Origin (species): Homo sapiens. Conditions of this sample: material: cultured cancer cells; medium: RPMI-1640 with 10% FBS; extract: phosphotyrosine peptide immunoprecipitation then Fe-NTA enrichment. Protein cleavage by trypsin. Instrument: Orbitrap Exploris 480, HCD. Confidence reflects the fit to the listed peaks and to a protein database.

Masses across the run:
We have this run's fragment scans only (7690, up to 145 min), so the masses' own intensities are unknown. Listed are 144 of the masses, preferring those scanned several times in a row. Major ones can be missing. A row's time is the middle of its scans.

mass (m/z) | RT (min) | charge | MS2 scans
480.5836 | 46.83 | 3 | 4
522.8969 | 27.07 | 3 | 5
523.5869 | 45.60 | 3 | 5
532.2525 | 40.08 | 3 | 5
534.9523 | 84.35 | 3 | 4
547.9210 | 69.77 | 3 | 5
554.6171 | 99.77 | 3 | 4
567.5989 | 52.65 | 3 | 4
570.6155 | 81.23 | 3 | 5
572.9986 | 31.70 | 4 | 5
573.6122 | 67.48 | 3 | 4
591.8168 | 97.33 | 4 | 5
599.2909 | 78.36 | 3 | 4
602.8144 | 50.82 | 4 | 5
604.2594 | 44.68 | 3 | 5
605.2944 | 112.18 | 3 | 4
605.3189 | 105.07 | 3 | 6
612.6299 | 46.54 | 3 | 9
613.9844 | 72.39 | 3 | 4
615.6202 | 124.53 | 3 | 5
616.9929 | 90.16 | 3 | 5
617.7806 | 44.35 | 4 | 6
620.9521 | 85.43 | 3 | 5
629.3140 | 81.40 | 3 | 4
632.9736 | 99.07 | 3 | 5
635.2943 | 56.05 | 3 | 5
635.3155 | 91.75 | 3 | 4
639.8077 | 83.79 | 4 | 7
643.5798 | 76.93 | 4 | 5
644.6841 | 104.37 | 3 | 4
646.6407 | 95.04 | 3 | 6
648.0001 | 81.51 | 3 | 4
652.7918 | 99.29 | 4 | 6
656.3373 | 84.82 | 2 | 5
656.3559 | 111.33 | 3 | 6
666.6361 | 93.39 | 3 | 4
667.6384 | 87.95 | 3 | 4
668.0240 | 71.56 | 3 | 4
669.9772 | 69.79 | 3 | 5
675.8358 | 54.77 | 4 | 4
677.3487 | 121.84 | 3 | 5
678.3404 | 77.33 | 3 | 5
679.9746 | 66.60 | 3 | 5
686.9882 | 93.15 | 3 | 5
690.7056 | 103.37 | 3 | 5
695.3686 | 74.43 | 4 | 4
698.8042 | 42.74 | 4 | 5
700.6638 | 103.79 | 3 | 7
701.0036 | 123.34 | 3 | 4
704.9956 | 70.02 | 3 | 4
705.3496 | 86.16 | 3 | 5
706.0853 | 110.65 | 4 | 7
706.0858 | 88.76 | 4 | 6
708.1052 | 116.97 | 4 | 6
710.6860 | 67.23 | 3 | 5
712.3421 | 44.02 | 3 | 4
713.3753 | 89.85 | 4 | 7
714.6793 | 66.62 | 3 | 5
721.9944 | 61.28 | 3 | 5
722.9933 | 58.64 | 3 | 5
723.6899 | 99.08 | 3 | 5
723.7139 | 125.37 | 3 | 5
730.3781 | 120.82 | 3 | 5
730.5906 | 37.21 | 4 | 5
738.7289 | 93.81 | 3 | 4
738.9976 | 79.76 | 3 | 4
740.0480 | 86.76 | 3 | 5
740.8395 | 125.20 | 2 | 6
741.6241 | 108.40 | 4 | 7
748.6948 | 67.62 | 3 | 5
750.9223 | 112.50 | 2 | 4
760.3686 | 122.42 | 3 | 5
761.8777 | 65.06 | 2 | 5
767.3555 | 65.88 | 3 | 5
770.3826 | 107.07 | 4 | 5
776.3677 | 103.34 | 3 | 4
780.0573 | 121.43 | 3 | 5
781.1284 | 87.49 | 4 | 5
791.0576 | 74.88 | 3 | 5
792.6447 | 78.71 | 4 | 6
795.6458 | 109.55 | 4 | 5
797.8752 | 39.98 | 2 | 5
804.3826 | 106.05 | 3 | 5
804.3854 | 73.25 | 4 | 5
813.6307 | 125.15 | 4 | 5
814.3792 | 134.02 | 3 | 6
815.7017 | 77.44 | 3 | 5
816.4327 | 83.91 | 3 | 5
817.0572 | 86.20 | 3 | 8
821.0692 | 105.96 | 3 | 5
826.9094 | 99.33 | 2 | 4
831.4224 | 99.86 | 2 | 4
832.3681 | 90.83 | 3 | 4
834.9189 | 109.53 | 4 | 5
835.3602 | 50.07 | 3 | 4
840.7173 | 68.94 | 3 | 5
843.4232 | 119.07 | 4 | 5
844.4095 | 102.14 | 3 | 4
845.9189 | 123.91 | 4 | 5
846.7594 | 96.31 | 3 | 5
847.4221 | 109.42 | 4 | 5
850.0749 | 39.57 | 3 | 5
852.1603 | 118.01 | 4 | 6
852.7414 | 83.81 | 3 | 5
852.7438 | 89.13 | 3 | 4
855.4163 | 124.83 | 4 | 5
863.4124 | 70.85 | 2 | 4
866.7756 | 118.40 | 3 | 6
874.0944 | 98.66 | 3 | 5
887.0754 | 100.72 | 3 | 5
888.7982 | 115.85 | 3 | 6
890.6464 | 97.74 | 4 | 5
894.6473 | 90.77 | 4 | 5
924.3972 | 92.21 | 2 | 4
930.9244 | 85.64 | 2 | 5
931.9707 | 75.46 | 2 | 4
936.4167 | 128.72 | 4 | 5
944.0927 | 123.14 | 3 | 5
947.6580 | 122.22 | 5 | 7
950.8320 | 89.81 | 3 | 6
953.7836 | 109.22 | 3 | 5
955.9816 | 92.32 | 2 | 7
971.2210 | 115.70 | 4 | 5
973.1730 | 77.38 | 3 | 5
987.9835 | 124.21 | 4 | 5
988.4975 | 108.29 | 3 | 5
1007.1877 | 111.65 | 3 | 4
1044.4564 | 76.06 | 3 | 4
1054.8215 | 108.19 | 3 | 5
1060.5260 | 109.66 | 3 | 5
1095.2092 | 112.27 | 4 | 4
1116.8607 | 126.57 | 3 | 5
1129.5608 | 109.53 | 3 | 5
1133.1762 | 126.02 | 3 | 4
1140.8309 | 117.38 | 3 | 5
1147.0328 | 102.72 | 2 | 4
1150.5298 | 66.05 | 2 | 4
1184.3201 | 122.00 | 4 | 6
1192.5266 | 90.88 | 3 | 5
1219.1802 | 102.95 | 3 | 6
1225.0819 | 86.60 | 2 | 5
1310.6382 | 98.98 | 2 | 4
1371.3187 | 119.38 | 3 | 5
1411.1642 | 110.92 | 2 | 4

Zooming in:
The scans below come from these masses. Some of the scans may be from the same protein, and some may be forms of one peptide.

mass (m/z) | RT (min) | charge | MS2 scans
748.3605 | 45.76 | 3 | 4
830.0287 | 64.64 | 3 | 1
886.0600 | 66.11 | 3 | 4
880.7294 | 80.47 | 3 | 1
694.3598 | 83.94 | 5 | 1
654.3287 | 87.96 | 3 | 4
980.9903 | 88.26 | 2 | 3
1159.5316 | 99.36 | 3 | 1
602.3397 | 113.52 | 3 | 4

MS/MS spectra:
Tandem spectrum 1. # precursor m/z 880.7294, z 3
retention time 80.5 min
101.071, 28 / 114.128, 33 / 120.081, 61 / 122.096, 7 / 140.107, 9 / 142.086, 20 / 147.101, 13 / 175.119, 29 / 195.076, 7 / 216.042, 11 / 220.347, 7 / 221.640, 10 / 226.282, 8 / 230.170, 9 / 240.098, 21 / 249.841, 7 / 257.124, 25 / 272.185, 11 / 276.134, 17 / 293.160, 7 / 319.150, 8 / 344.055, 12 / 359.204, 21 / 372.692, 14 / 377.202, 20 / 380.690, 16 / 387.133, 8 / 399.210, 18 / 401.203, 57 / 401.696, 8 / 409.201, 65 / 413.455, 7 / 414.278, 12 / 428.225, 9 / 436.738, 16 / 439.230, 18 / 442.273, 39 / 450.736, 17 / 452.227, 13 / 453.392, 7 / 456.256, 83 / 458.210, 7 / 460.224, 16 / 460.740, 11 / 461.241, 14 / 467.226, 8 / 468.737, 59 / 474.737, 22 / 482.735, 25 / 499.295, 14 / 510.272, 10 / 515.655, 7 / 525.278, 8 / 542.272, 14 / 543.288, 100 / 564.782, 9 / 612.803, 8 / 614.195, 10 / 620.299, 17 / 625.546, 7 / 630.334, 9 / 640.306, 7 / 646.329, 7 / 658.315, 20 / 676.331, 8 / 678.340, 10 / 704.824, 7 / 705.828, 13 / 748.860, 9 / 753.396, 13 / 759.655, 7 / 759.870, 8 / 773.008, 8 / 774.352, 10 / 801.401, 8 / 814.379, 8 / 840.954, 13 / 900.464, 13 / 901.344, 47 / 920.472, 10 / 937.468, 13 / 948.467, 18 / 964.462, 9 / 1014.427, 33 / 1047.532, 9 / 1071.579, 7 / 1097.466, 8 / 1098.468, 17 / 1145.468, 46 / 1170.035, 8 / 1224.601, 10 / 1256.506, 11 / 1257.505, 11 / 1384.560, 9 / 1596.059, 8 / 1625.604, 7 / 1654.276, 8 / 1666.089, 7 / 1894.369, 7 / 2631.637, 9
Best match: [TMTpro]-HGM[Oxidation]NGFFQQQMIY[Phospho]DSPPSR
Probability correct: 0.98
Peak annotations:
y5 543.288
y4 456.256
b5^2 409.201
imm(F) 120.081
y7 901.344
y9 1145.468
b1 442.273
y8 1014.427
y1 175.119
imm(Q) 101.071
QQ internal 257.124
b6^2 482.735
y3 359.204
y6 658.315
y4-17 439.230
b8^2 620.299
FQ internal 276.134
b4^2 380.690
b2 499.295
b6-64 900.464
b5-64 753.396
a1 414.278
y10-17 isotope 1257.505
imm(Y(ph)) 216.042
y10-17 1256.506
b1^2 221.640
y11-17 1384.560
b7-64 1047.532
b6 964.462
y5-18 525.278
b3 646.329
y6-18 640.306

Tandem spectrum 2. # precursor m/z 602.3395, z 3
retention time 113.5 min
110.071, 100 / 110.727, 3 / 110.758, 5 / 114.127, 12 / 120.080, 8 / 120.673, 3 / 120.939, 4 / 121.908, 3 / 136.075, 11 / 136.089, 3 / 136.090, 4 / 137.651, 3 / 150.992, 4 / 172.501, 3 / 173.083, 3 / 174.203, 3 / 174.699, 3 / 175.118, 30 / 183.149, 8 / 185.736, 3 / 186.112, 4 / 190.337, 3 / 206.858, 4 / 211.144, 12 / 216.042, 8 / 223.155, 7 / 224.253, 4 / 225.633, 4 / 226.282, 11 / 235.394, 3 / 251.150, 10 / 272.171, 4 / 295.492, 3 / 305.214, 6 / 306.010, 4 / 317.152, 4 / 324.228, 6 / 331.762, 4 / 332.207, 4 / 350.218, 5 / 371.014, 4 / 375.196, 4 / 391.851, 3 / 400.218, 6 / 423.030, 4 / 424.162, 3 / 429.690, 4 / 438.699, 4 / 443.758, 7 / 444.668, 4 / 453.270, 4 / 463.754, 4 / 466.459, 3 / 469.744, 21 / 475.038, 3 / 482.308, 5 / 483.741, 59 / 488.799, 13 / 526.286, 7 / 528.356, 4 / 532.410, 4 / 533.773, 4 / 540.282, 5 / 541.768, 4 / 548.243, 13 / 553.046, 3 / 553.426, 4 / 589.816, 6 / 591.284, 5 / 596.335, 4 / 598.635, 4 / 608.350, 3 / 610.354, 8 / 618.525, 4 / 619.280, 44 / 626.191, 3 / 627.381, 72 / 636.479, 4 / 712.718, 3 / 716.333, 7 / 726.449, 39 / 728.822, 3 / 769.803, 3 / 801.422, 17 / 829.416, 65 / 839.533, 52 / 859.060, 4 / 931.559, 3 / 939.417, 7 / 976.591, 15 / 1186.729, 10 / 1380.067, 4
Best match: [TMTpro]-Y[Phospho]APLHLVPLIER
Probability correct: 0.99
Peak annotations:
imm(H) 110.071
y5 627.381
b4 829.416
b5^2 483.741
y7 839.533
b2 619.280
y6 726.449
y1 175.118
a4 801.422
y8 976.591
y8^2 488.799
b1 548.243
PL internal 211.144
imm(Y) 136.075
LH internal 251.150
y10 1186.729
PL-28 internal 183.149
imm(Y(ph)) 216.042
y5-17 610.354
b3 716.333
LH-28 internal 223.155
PLI internal 324.228
tag ion 305.214
y3-17 400.218
b7^2 589.816
a2 591.284
b6^2 540.282
HLV internal 350.218
PLIE internal 453.270
precursor-18^3 596.335

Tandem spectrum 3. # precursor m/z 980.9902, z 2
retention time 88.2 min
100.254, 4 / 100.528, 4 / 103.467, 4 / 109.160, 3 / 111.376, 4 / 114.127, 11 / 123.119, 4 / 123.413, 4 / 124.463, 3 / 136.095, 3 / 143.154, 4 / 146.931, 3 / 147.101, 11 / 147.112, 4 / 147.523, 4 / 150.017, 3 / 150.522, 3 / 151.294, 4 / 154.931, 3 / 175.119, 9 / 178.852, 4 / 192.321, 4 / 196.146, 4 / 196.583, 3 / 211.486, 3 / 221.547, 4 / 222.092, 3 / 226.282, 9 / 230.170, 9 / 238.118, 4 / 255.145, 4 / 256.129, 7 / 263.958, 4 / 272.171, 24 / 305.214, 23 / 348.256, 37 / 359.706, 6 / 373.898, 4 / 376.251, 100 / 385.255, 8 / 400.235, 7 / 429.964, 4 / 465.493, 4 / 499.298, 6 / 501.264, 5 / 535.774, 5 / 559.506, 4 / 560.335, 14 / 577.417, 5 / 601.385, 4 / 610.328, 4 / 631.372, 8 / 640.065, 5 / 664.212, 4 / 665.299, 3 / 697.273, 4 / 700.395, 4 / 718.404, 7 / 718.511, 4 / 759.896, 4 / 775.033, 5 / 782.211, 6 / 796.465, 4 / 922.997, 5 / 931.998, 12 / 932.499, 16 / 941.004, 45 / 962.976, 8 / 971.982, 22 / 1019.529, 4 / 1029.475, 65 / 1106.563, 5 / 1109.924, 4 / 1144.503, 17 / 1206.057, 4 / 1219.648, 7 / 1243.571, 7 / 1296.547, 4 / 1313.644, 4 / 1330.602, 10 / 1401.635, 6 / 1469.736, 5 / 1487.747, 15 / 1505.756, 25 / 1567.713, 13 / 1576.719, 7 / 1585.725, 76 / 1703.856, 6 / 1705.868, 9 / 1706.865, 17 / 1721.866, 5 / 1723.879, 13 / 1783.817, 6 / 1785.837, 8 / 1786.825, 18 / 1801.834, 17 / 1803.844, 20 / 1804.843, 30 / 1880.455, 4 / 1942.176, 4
Best match: [TMTpro]-APSASVDSSLY[Phospho]NLPR
Probability correct: 0.99
Peak annotations:
b1 376.251
y14 1585.725
y8 1029.475
a1 348.256
y2 272.171
tag ion 305.214
precursor-18^2 971.982
y9 1144.503
b7 932.499
b3 560.335
y14-18 1567.713
precursor-98^2 931.998
y11 1330.602
y1 175.119
b4 631.372
y3 385.255
PSA internal 256.129
b5 718.404
y10 1243.571
b10 1219.648
b12 1576.719
y4 499.298
y12 1401.635
b9 1106.563
b5-18 700.395
PSA-18 internal 238.118
b8 1019.529
y2-17 255.145

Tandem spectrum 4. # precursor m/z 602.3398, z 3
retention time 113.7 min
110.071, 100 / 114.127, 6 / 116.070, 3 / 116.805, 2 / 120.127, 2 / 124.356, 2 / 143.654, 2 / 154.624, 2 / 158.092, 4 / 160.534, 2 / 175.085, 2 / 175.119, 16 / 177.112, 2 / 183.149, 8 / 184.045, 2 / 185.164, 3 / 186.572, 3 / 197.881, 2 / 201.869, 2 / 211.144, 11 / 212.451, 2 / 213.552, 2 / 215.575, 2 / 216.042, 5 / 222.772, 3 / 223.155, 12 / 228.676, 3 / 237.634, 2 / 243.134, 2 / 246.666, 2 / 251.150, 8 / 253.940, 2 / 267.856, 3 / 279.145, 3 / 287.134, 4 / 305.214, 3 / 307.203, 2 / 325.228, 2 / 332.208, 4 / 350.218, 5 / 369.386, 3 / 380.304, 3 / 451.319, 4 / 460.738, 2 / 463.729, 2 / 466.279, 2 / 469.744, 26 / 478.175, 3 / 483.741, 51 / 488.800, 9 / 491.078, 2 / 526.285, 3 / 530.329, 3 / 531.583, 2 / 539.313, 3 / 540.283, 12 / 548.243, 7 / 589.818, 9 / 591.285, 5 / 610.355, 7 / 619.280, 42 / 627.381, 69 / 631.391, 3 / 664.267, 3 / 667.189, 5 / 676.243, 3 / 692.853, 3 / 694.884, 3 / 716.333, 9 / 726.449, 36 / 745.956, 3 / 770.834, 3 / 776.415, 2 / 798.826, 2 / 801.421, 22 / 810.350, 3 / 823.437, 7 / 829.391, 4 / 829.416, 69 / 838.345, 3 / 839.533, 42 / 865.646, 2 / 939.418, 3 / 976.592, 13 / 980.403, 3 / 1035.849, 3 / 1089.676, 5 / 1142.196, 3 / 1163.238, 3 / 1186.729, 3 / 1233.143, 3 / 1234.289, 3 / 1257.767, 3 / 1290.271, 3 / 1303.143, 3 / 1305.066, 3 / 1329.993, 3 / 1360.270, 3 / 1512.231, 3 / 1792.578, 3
The same precursor as scan 2 and at about the same time. Shared peaks include that scan's b7^2, y1, y5, y6, y7, y8, y8^2 and y10.
Best match: [TMTpro]-Y[Phospho]APLHLVPLIER
Probability correct: 0.99
Peak annotations:
imm(H) 110.071
b4 829.416
y5 627.381
b5^2 483.741
b2 619.280
y7 839.533
y6 726.449
a4 801.421
y1 175.119
y8 976.592
LH-28 internal 223.155
b6^2 540.283
PL internal 211.144
y8^2 488.800
b7^2 589.818
b3 716.333
LH internal 251.150
PL-28 internal 183.149
y5-17 610.355
b1 548.243
a2 591.285
y9 1089.676
HLV internal 350.218
imm(Y(ph)) 216.042
y2-17 287.134
y1-17 158.092
y4 530.329
y11 1257.767
tag ion 305.214
b9^2 694.884
y10 1186.729
IE internal 243.134

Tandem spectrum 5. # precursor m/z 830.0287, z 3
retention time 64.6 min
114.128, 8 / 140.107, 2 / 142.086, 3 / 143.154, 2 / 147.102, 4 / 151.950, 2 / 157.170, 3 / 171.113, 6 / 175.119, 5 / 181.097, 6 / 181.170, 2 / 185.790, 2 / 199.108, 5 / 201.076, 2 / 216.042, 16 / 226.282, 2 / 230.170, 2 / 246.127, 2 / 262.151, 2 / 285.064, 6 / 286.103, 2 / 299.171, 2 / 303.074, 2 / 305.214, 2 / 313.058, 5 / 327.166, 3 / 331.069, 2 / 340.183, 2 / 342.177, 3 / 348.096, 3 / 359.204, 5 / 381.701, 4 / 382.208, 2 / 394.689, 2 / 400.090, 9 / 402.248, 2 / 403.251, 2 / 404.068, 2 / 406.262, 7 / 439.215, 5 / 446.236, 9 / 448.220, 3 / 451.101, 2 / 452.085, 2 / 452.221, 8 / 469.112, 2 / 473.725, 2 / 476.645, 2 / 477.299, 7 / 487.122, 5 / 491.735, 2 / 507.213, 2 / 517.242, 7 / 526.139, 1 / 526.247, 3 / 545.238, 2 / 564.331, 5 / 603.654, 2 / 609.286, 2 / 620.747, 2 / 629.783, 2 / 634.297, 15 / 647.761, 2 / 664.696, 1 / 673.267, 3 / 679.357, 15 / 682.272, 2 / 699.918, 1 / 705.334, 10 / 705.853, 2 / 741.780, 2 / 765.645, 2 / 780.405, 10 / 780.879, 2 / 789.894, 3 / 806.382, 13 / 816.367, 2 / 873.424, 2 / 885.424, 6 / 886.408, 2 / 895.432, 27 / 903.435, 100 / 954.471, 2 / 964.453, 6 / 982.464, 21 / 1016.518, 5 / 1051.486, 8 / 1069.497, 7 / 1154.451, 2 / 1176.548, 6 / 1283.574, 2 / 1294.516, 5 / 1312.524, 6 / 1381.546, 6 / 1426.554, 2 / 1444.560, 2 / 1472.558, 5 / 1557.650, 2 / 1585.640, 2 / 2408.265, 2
Best match: [TMTpro]-TASDTDSSY[Phospho]C[Carbamidomethyl]IPTAGMSPSR
Probability correct: 0.98
Peak annotations:
y9 903.435
b6 895.432
b7 982.464
imm(Y(ph)) 216.042
y6 634.297
b4 679.357
y8 806.382
y7 705.334
b5 780.405
y4 446.236
y9^2 452.221
b8-18 1051.486
b2 477.299
b8 1069.497
b1 406.262
b7-18 964.453
y9-18 885.424
y11 1176.548
PT-28 internal 171.113
PT-18 internal 181.097
b9 1312.524
y1 175.119
y3 359.204
SY[Phospho]-18 internal 313.058
b3 564.331
PT internal 199.108
y10 1016.518
b9-18 1294.516
b10 1472.558
y3-17 342.177
PTAG internal 327.166
b11 1585.640
PTAGMS internal 545.238
a10 1444.560
a11 1557.650
SY[Phospho] internal 331.069
a7 954.471
y2 262.151
tag ion 305.214
Y[Phospho]C[Carbamidomethyl] internal 404.068
y9-17 886.408
SY[Phospho]-28 internal 303.074
y8-18^2 394.689

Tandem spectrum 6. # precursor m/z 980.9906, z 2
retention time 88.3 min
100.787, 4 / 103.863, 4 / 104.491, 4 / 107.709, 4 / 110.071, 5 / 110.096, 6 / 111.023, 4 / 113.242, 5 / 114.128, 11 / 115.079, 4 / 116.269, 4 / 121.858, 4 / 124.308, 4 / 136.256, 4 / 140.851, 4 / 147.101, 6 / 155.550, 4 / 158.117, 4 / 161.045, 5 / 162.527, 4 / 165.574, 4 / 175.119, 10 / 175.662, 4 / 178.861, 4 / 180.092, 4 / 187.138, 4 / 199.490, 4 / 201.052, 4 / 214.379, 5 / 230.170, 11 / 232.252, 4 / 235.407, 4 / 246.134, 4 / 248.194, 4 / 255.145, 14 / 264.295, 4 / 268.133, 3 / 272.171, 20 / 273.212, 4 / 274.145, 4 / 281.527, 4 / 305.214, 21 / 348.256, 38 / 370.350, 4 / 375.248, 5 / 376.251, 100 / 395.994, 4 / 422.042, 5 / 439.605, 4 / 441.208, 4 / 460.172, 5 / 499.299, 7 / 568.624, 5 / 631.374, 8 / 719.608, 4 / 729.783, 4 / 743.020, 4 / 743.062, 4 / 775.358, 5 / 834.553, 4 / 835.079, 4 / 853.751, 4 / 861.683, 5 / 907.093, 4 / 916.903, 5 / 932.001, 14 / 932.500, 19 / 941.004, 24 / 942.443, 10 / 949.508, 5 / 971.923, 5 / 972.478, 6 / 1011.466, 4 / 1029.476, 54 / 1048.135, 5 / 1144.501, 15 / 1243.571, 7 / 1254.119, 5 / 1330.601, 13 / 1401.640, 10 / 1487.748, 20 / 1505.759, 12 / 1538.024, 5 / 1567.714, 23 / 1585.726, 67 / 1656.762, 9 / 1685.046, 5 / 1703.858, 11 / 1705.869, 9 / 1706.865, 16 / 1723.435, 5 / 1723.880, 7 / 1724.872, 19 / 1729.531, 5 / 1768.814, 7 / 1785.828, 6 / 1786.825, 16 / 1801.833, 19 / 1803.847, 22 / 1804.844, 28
The same precursor as scan 3 and at about the same time. The peaks in common include that scan's y2, y4, y8, y9, y10, y11, y12 and y14.
Best match: [TMTpro]-APSASVDSSLY[Phospho]NLPR
Probability correct: 0.99
Peak annotations:
b1 376.251
y14 1585.726
y8 1029.476
a1 348.256
y14-18 1567.714
tag ion 305.214
y2 272.171
b7 932.500
y9 1144.501
precursor-98^2 932.001
y2-17 255.145
y11 1330.601
y1 175.119
y12 1401.640
y7 942.443
b4 631.374
y10 1243.571
y4 499.299
precursor-17^2 972.478
y8-18 1011.466

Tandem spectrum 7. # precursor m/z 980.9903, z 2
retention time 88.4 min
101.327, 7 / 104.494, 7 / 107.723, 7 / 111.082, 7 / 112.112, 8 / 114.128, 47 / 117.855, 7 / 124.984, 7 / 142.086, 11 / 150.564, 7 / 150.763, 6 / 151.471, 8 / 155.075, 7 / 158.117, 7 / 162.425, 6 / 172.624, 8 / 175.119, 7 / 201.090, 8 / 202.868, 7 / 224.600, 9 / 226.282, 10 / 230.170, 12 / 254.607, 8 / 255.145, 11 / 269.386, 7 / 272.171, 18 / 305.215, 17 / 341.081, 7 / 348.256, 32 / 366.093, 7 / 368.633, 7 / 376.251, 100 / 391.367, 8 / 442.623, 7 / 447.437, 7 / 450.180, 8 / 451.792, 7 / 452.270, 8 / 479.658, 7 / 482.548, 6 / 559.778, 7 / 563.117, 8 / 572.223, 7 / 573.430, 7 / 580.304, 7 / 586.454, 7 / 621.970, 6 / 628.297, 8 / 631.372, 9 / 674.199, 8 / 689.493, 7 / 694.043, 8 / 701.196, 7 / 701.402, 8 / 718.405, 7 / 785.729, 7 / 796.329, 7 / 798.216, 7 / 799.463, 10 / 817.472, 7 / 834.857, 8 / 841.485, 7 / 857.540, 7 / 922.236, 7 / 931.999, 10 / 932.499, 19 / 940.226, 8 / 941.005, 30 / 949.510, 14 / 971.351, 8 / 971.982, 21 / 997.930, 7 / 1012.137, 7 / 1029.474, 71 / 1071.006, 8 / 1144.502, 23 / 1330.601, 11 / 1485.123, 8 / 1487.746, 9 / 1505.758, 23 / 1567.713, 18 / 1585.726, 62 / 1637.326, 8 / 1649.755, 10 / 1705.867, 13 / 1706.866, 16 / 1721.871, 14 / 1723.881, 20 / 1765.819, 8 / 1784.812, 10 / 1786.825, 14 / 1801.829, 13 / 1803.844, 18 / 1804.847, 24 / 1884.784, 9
Same precursor as scan 3 and at about the same time. The peaks in common include that scan's b5, b7, y1, y2, y8, y9, y11 and y14.
Best match: [TMTpro]-APSASVDSSLY[Phospho]NLPR
Probability correct: 0.99
Peak annotations:
b1 376.251
y8 1029.474
y14 1585.726
a1 348.256
y9 1144.502
precursor-18^2 971.982
b7 932.499
y14-18 1567.713
y2 272.171
tag ion 305.215
y2-17 255.145
y11 1330.601
precursor-98^2 931.999
b6-18 799.463
b4 631.372
b6 817.472
y1 175.119
b5 718.405

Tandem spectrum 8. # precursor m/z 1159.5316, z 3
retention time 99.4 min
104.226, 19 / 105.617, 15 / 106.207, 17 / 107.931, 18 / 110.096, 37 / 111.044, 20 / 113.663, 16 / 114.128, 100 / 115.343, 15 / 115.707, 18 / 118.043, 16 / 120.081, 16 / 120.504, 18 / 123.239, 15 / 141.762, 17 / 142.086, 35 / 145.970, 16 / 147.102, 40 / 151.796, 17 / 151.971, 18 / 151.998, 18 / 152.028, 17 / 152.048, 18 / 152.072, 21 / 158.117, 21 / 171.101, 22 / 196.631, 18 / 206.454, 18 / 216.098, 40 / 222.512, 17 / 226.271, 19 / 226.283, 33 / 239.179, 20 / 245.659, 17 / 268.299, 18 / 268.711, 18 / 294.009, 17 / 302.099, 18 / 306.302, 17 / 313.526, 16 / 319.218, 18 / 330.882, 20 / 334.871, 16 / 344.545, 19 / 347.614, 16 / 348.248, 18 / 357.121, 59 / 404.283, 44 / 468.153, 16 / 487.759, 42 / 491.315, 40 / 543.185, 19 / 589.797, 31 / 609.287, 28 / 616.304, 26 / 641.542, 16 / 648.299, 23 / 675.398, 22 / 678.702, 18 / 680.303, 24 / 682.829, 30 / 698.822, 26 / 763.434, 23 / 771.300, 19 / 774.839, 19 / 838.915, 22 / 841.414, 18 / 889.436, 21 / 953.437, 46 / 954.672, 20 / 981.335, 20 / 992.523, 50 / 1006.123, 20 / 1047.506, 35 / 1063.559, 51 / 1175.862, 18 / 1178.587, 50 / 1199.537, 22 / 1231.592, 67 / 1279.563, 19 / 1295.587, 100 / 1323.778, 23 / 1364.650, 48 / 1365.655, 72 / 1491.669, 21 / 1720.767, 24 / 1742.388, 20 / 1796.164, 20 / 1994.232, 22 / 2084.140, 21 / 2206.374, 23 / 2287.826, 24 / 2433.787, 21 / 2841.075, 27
Best match: [TMTpro]-VSPSSTEADGELY[Phospho]VFNTPSGTSSVETQM[Oxidation]R
Probability correct: 0.85
Runners-up: another sequence or form 0.15
Peak annotations:
y12 1295.587
b11 isotope 1365.655
y12-64 1231.592
b8 1063.559
b7 992.523
b9 1178.587
b11 1364.650
y8 953.437
b1 404.283
b2 491.315
y10-64 1047.506
y13^2 698.822
y5-64 616.304
y5 680.303
b13 1720.767
y12^2 648.299
b4 675.398
y8-64 889.436
GELY[Phospho] internal 543.185
DGE internal 302.099
imm(F) 120.081

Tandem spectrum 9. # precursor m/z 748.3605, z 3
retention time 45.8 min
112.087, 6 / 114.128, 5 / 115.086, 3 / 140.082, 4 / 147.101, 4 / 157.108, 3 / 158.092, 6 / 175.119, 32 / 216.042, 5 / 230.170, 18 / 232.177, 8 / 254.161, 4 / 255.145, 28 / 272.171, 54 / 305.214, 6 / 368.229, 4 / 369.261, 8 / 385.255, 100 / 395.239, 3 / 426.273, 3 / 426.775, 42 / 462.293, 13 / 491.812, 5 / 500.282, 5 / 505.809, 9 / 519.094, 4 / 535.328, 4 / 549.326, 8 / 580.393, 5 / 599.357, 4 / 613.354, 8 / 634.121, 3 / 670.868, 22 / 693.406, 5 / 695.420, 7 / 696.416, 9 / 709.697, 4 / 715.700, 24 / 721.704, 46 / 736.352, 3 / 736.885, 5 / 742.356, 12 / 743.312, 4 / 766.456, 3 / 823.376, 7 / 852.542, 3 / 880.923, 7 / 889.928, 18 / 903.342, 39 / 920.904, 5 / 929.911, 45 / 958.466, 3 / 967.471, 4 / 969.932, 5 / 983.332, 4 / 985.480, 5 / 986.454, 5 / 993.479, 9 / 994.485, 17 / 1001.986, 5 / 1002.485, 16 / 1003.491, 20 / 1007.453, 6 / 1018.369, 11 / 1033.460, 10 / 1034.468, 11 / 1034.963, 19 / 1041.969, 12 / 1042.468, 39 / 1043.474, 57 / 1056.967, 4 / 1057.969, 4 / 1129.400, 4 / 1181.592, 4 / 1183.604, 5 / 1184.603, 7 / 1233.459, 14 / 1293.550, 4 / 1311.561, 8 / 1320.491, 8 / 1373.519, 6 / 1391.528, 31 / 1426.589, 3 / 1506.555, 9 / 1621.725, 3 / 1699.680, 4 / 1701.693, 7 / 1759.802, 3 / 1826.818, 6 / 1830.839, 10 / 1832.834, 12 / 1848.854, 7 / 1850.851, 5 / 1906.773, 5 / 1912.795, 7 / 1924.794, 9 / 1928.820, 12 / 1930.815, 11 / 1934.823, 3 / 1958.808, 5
Best match: [TMTpro]-K[TMTpro]DASSQDC[Carbamidomethyl]Y[Phospho]DIPR
Probability correct: 0.99
Peak annotations:
y3 385.255
y2 272.171
b10^2 929.911
b2^2 426.775
y6 903.342
y1 175.119
y11 1391.528
y2-17 255.145
precursor-98^3 715.700
b7^2 670.868
y9 1233.459
b3^2 462.293
precursor-18^3 742.356
y7 1018.369
y12 1506.555
b4^2 505.809
b5^2 549.326
y10 1320.491
b6^2 613.354
b1^2 369.261
tag ion 305.214
y1-17 158.092
y11-18 1373.519
imm(R-17) 112.087
y4 500.282
b11^2 986.454
b10-18^2 920.904
imm(Y(ph)) 216.042
y3-17 368.229
DC[Carbamidomethyl]Y[Phospho] internal 519.094
y8-17 1129.400
y5 743.312
y2-18 254.161
DC[Carbamidomethyl]Y[Phospho]D internal 634.121
b2 852.542
y1-18 157.108

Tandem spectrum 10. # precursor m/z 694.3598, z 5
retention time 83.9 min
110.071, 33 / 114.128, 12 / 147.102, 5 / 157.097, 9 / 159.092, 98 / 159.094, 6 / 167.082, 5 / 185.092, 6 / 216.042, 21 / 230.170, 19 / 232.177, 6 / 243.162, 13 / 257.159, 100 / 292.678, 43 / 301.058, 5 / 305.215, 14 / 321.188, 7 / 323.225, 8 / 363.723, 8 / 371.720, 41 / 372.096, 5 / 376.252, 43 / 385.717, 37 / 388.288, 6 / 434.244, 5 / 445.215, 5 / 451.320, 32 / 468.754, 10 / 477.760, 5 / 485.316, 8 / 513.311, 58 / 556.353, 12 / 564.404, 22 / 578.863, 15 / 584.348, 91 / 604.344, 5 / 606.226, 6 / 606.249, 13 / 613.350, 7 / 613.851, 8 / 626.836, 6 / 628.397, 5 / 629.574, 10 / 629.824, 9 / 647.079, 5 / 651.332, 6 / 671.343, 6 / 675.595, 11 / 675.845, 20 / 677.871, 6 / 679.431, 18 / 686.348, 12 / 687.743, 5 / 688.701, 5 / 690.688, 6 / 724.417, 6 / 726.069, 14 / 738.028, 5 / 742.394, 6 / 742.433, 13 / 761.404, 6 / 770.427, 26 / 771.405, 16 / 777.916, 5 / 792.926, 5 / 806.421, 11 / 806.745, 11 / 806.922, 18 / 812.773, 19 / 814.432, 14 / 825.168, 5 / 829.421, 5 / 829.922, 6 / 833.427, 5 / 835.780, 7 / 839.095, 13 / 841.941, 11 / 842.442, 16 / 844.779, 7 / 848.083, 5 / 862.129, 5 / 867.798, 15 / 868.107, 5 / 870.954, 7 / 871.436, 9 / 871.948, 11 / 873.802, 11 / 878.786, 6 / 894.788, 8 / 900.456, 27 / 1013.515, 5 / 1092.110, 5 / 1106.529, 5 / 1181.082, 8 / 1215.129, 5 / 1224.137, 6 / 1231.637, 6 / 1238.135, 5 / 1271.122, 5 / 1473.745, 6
Best match: [TMTpro]-AHAGEK[TMTpro]PY[Phospho]GC[Carbamidomethyl]SEC[Carbamidomethyl]GK[TMTpro]AFSSK[TMTpro]
Probability correct: 0.60
Runners-up: [TMTpro]-AHAGEK[TMTpro]PYGC[Carbamidomethyl]SEC[Carbamidomethyl]GK[TMTpro]AFSS[Phospho]K[TMTpro] 0.15; [TMTpro]-AHAGEK[TMTpro]PYGC[Carbamidomethyl]SEC[Carbamidomethyl]GK[TMTpro]AFS[Phospho]SK[TMTpro] 0.10; another sequence or form 0.15
Peak annotations (top candidate):
b2^2 257.159
b3 584.348
b2 513.311
b3^2 292.678
b1 376.252
imm(H) 110.071
y1 451.320
imm(Y(ph)) 216.042
tag ion 305.215
a3 556.353
a2 485.316
b4^2 321.188

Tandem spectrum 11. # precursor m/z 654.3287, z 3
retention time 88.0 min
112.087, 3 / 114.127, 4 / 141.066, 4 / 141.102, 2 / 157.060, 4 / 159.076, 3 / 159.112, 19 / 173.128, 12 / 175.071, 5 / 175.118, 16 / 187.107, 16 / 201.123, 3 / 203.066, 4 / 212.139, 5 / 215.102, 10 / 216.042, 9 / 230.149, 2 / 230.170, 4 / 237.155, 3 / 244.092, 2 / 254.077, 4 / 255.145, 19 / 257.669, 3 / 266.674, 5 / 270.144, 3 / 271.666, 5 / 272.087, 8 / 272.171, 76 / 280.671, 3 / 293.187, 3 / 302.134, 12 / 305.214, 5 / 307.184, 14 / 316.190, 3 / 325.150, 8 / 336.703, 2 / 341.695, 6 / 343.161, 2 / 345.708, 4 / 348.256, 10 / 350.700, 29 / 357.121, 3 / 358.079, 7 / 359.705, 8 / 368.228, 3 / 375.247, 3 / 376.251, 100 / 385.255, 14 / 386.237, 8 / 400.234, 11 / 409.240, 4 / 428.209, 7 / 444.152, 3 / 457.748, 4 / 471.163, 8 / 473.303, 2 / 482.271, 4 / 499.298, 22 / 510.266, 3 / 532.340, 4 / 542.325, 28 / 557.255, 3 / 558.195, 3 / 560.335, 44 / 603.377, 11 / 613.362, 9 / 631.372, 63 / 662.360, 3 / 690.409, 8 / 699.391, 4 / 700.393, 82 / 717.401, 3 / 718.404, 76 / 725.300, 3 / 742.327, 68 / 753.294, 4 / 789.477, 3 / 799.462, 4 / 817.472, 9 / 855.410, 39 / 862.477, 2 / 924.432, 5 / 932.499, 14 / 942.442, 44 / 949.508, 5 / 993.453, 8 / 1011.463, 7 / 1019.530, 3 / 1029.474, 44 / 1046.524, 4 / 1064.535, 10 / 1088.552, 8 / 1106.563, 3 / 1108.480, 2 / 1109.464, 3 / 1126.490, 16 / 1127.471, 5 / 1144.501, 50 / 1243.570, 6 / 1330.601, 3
The same neutral mass as scan 3, in a different charge state and at about the same time. Recurring here: scan 3's y1, y2, y3, y4, y8, y9, y10 and y11.
Best match: [TMTpro]-APSASVDSSLY[Phospho]NLPR
Probability correct: 0.99
Peak annotations:
b1 376.251
b5-18 700.393
b5 718.404
y2 272.171
y5 742.327
b4 631.372
y9 1144.501
b3 560.335
y7 942.442
y8 1029.474
y6 855.410
b3-18 542.325
y4 499.298
SV-28 internal 159.112
y2-17 255.145
y9-18 1126.490
y1 175.118
SV internal 187.107
b7 932.499
y3 385.255
SVD internal 302.134
SL-28 internal 173.128
a4 603.377
a1 348.256
VD internal 215.102
b6 817.472
imm(Y(ph)) 216.042
b4-18 613.362
LY[Phospho]N internal 471.163
a5 690.409
b9-18 1088.552
y6^2 428.209
y8-18 1011.463
Y[Phospho]N internal 358.079
y10 1243.570
tag ion 305.214
SS internal 175.071
y7-18 924.432
y9-17 1127.471
SA-18 internal 141.066
b6-18 799.462
SS-18 internal 157.060
y4-17 482.271
a3 532.340
DS internal 203.066
SLY[Phospho]N internal 558.195
LY[Phospho] internal 357.121
y3-17 368.228
b9 1106.563
PSASVD internal 557.255
a6 789.477
b8 1019.530
SLY[Phospho] internal 444.152
SA internal 159.076
imm(R-17) 112.087
y5-17 725.300
y11 1330.601
SL internal 201.123
b2 473.303
PSAS internal 343.161

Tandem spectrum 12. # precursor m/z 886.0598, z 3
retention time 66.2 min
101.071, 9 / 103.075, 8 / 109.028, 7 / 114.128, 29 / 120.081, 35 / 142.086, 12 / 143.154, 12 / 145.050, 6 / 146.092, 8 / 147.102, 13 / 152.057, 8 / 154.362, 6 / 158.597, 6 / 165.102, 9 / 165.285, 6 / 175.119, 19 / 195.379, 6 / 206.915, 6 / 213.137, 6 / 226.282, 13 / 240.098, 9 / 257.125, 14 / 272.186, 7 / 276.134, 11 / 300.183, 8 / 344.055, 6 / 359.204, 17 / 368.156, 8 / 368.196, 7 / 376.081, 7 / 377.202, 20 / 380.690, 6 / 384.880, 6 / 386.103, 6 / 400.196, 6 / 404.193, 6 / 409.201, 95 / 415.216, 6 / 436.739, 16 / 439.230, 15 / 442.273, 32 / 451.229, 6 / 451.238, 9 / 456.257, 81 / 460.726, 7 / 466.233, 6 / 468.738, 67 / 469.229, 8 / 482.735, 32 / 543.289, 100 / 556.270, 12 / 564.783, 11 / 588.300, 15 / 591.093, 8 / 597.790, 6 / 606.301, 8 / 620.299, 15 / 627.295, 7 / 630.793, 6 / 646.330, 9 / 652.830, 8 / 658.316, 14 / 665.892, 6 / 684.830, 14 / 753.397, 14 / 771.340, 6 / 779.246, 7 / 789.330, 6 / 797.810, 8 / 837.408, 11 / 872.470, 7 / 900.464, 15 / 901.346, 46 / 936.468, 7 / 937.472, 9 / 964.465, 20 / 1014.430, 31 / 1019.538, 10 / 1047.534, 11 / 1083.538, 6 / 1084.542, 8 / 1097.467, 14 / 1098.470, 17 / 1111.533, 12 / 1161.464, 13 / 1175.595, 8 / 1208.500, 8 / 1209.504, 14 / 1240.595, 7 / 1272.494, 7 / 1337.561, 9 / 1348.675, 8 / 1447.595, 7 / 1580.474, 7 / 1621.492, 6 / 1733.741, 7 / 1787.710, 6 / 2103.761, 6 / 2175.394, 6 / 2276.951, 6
Compared with scan 1, this peptide measures about 15.99 Da heavier. The peaks in common include scan 1's b8^2, y1, y3, y4, y5, y6, y7 and y8. Shifted by that mass: that scan's y9 to 1161.464.
Best match: [TMTpro]-HGM[Oxidation]NGFFQQQM[Oxidation]IY[Phospho]DSPPSR
Probability correct: 0.99
Peak annotations:
y5 543.289
b5^2 409.201
y4 456.257
y7 901.346
imm(F) 120.081
b1 442.273
b6^2 482.735
y8 1014.430
b6 964.465
y1 175.119
y3 359.204
y9-64 isotope 1098.470
b8^2 620.299
b6-64 900.464
y4-17 439.230
QQ internal 257.125
y9-64 1097.467
b5-64 753.397
y6 658.316
y9 1161.464
b7^2 556.270
b7 1111.533
FQ internal 276.134
b7-64 1047.534
imm(Q) 101.071
b3 646.330
b8-64 1175.595
a7 isotope 1084.542
a6 936.468
y10-17 1272.494
b4^2 380.690
a7 1083.538
b5-18^2 400.196
FQQ internal 404.193

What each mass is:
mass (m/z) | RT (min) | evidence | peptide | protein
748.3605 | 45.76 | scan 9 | [TMTpro]-K[TMTpro]DASSQDC[Carbamidomethyl]Y[Phospho]DIPR | GAB1
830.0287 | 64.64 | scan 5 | [TMTpro]-TASDTDSSY[Phospho]C[Carbamidomethyl]IPTAGMSPSR | GAB1
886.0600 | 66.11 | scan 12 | [TMTpro]-HGM[Oxidation]NGFFQQQM[Oxidation]IY[Phospho]DSPPSR | GAB1
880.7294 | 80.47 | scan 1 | [TMTpro]-HGM[Oxidation]NGFFQQQMIY[Phospho]DSPPSR | GAB1
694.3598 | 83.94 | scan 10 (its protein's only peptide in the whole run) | [TMTpro]-AHAGEK[TMTpro]PY[Phospho]GC[Carbamidomethyl]SEC[Carbamidomethyl]GK[TMTpro]AFSSK[TMTpro] (site uncertain) | ZNF26 (rests on one peptide)
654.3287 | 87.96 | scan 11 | [TMTpro]-APSASVDSSLY[Phospho]NLPR | GAB1
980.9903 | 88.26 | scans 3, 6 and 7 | [TMTpro]-APSASVDSSLY[Phospho]NLPR | GAB1
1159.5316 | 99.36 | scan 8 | [TMTpro]-VSPSSTEADGELY[Phospho]VFNTPSGTSSVETQM[Oxidation]R | GAB1
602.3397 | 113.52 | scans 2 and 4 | [TMTpro]-Y[Phospho]APLHLVPLIER | CYFIP1 (or a close relative)

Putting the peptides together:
- Scans 1, 3, 5, 6, 7, 8, 9, 11 and 12: 5 peptides of GRB2-associated-binding protein 1 (GAB1, Q13480). These scans cover residues 230-263, 273-301, 365-384 and 398-410 of its 694 residues.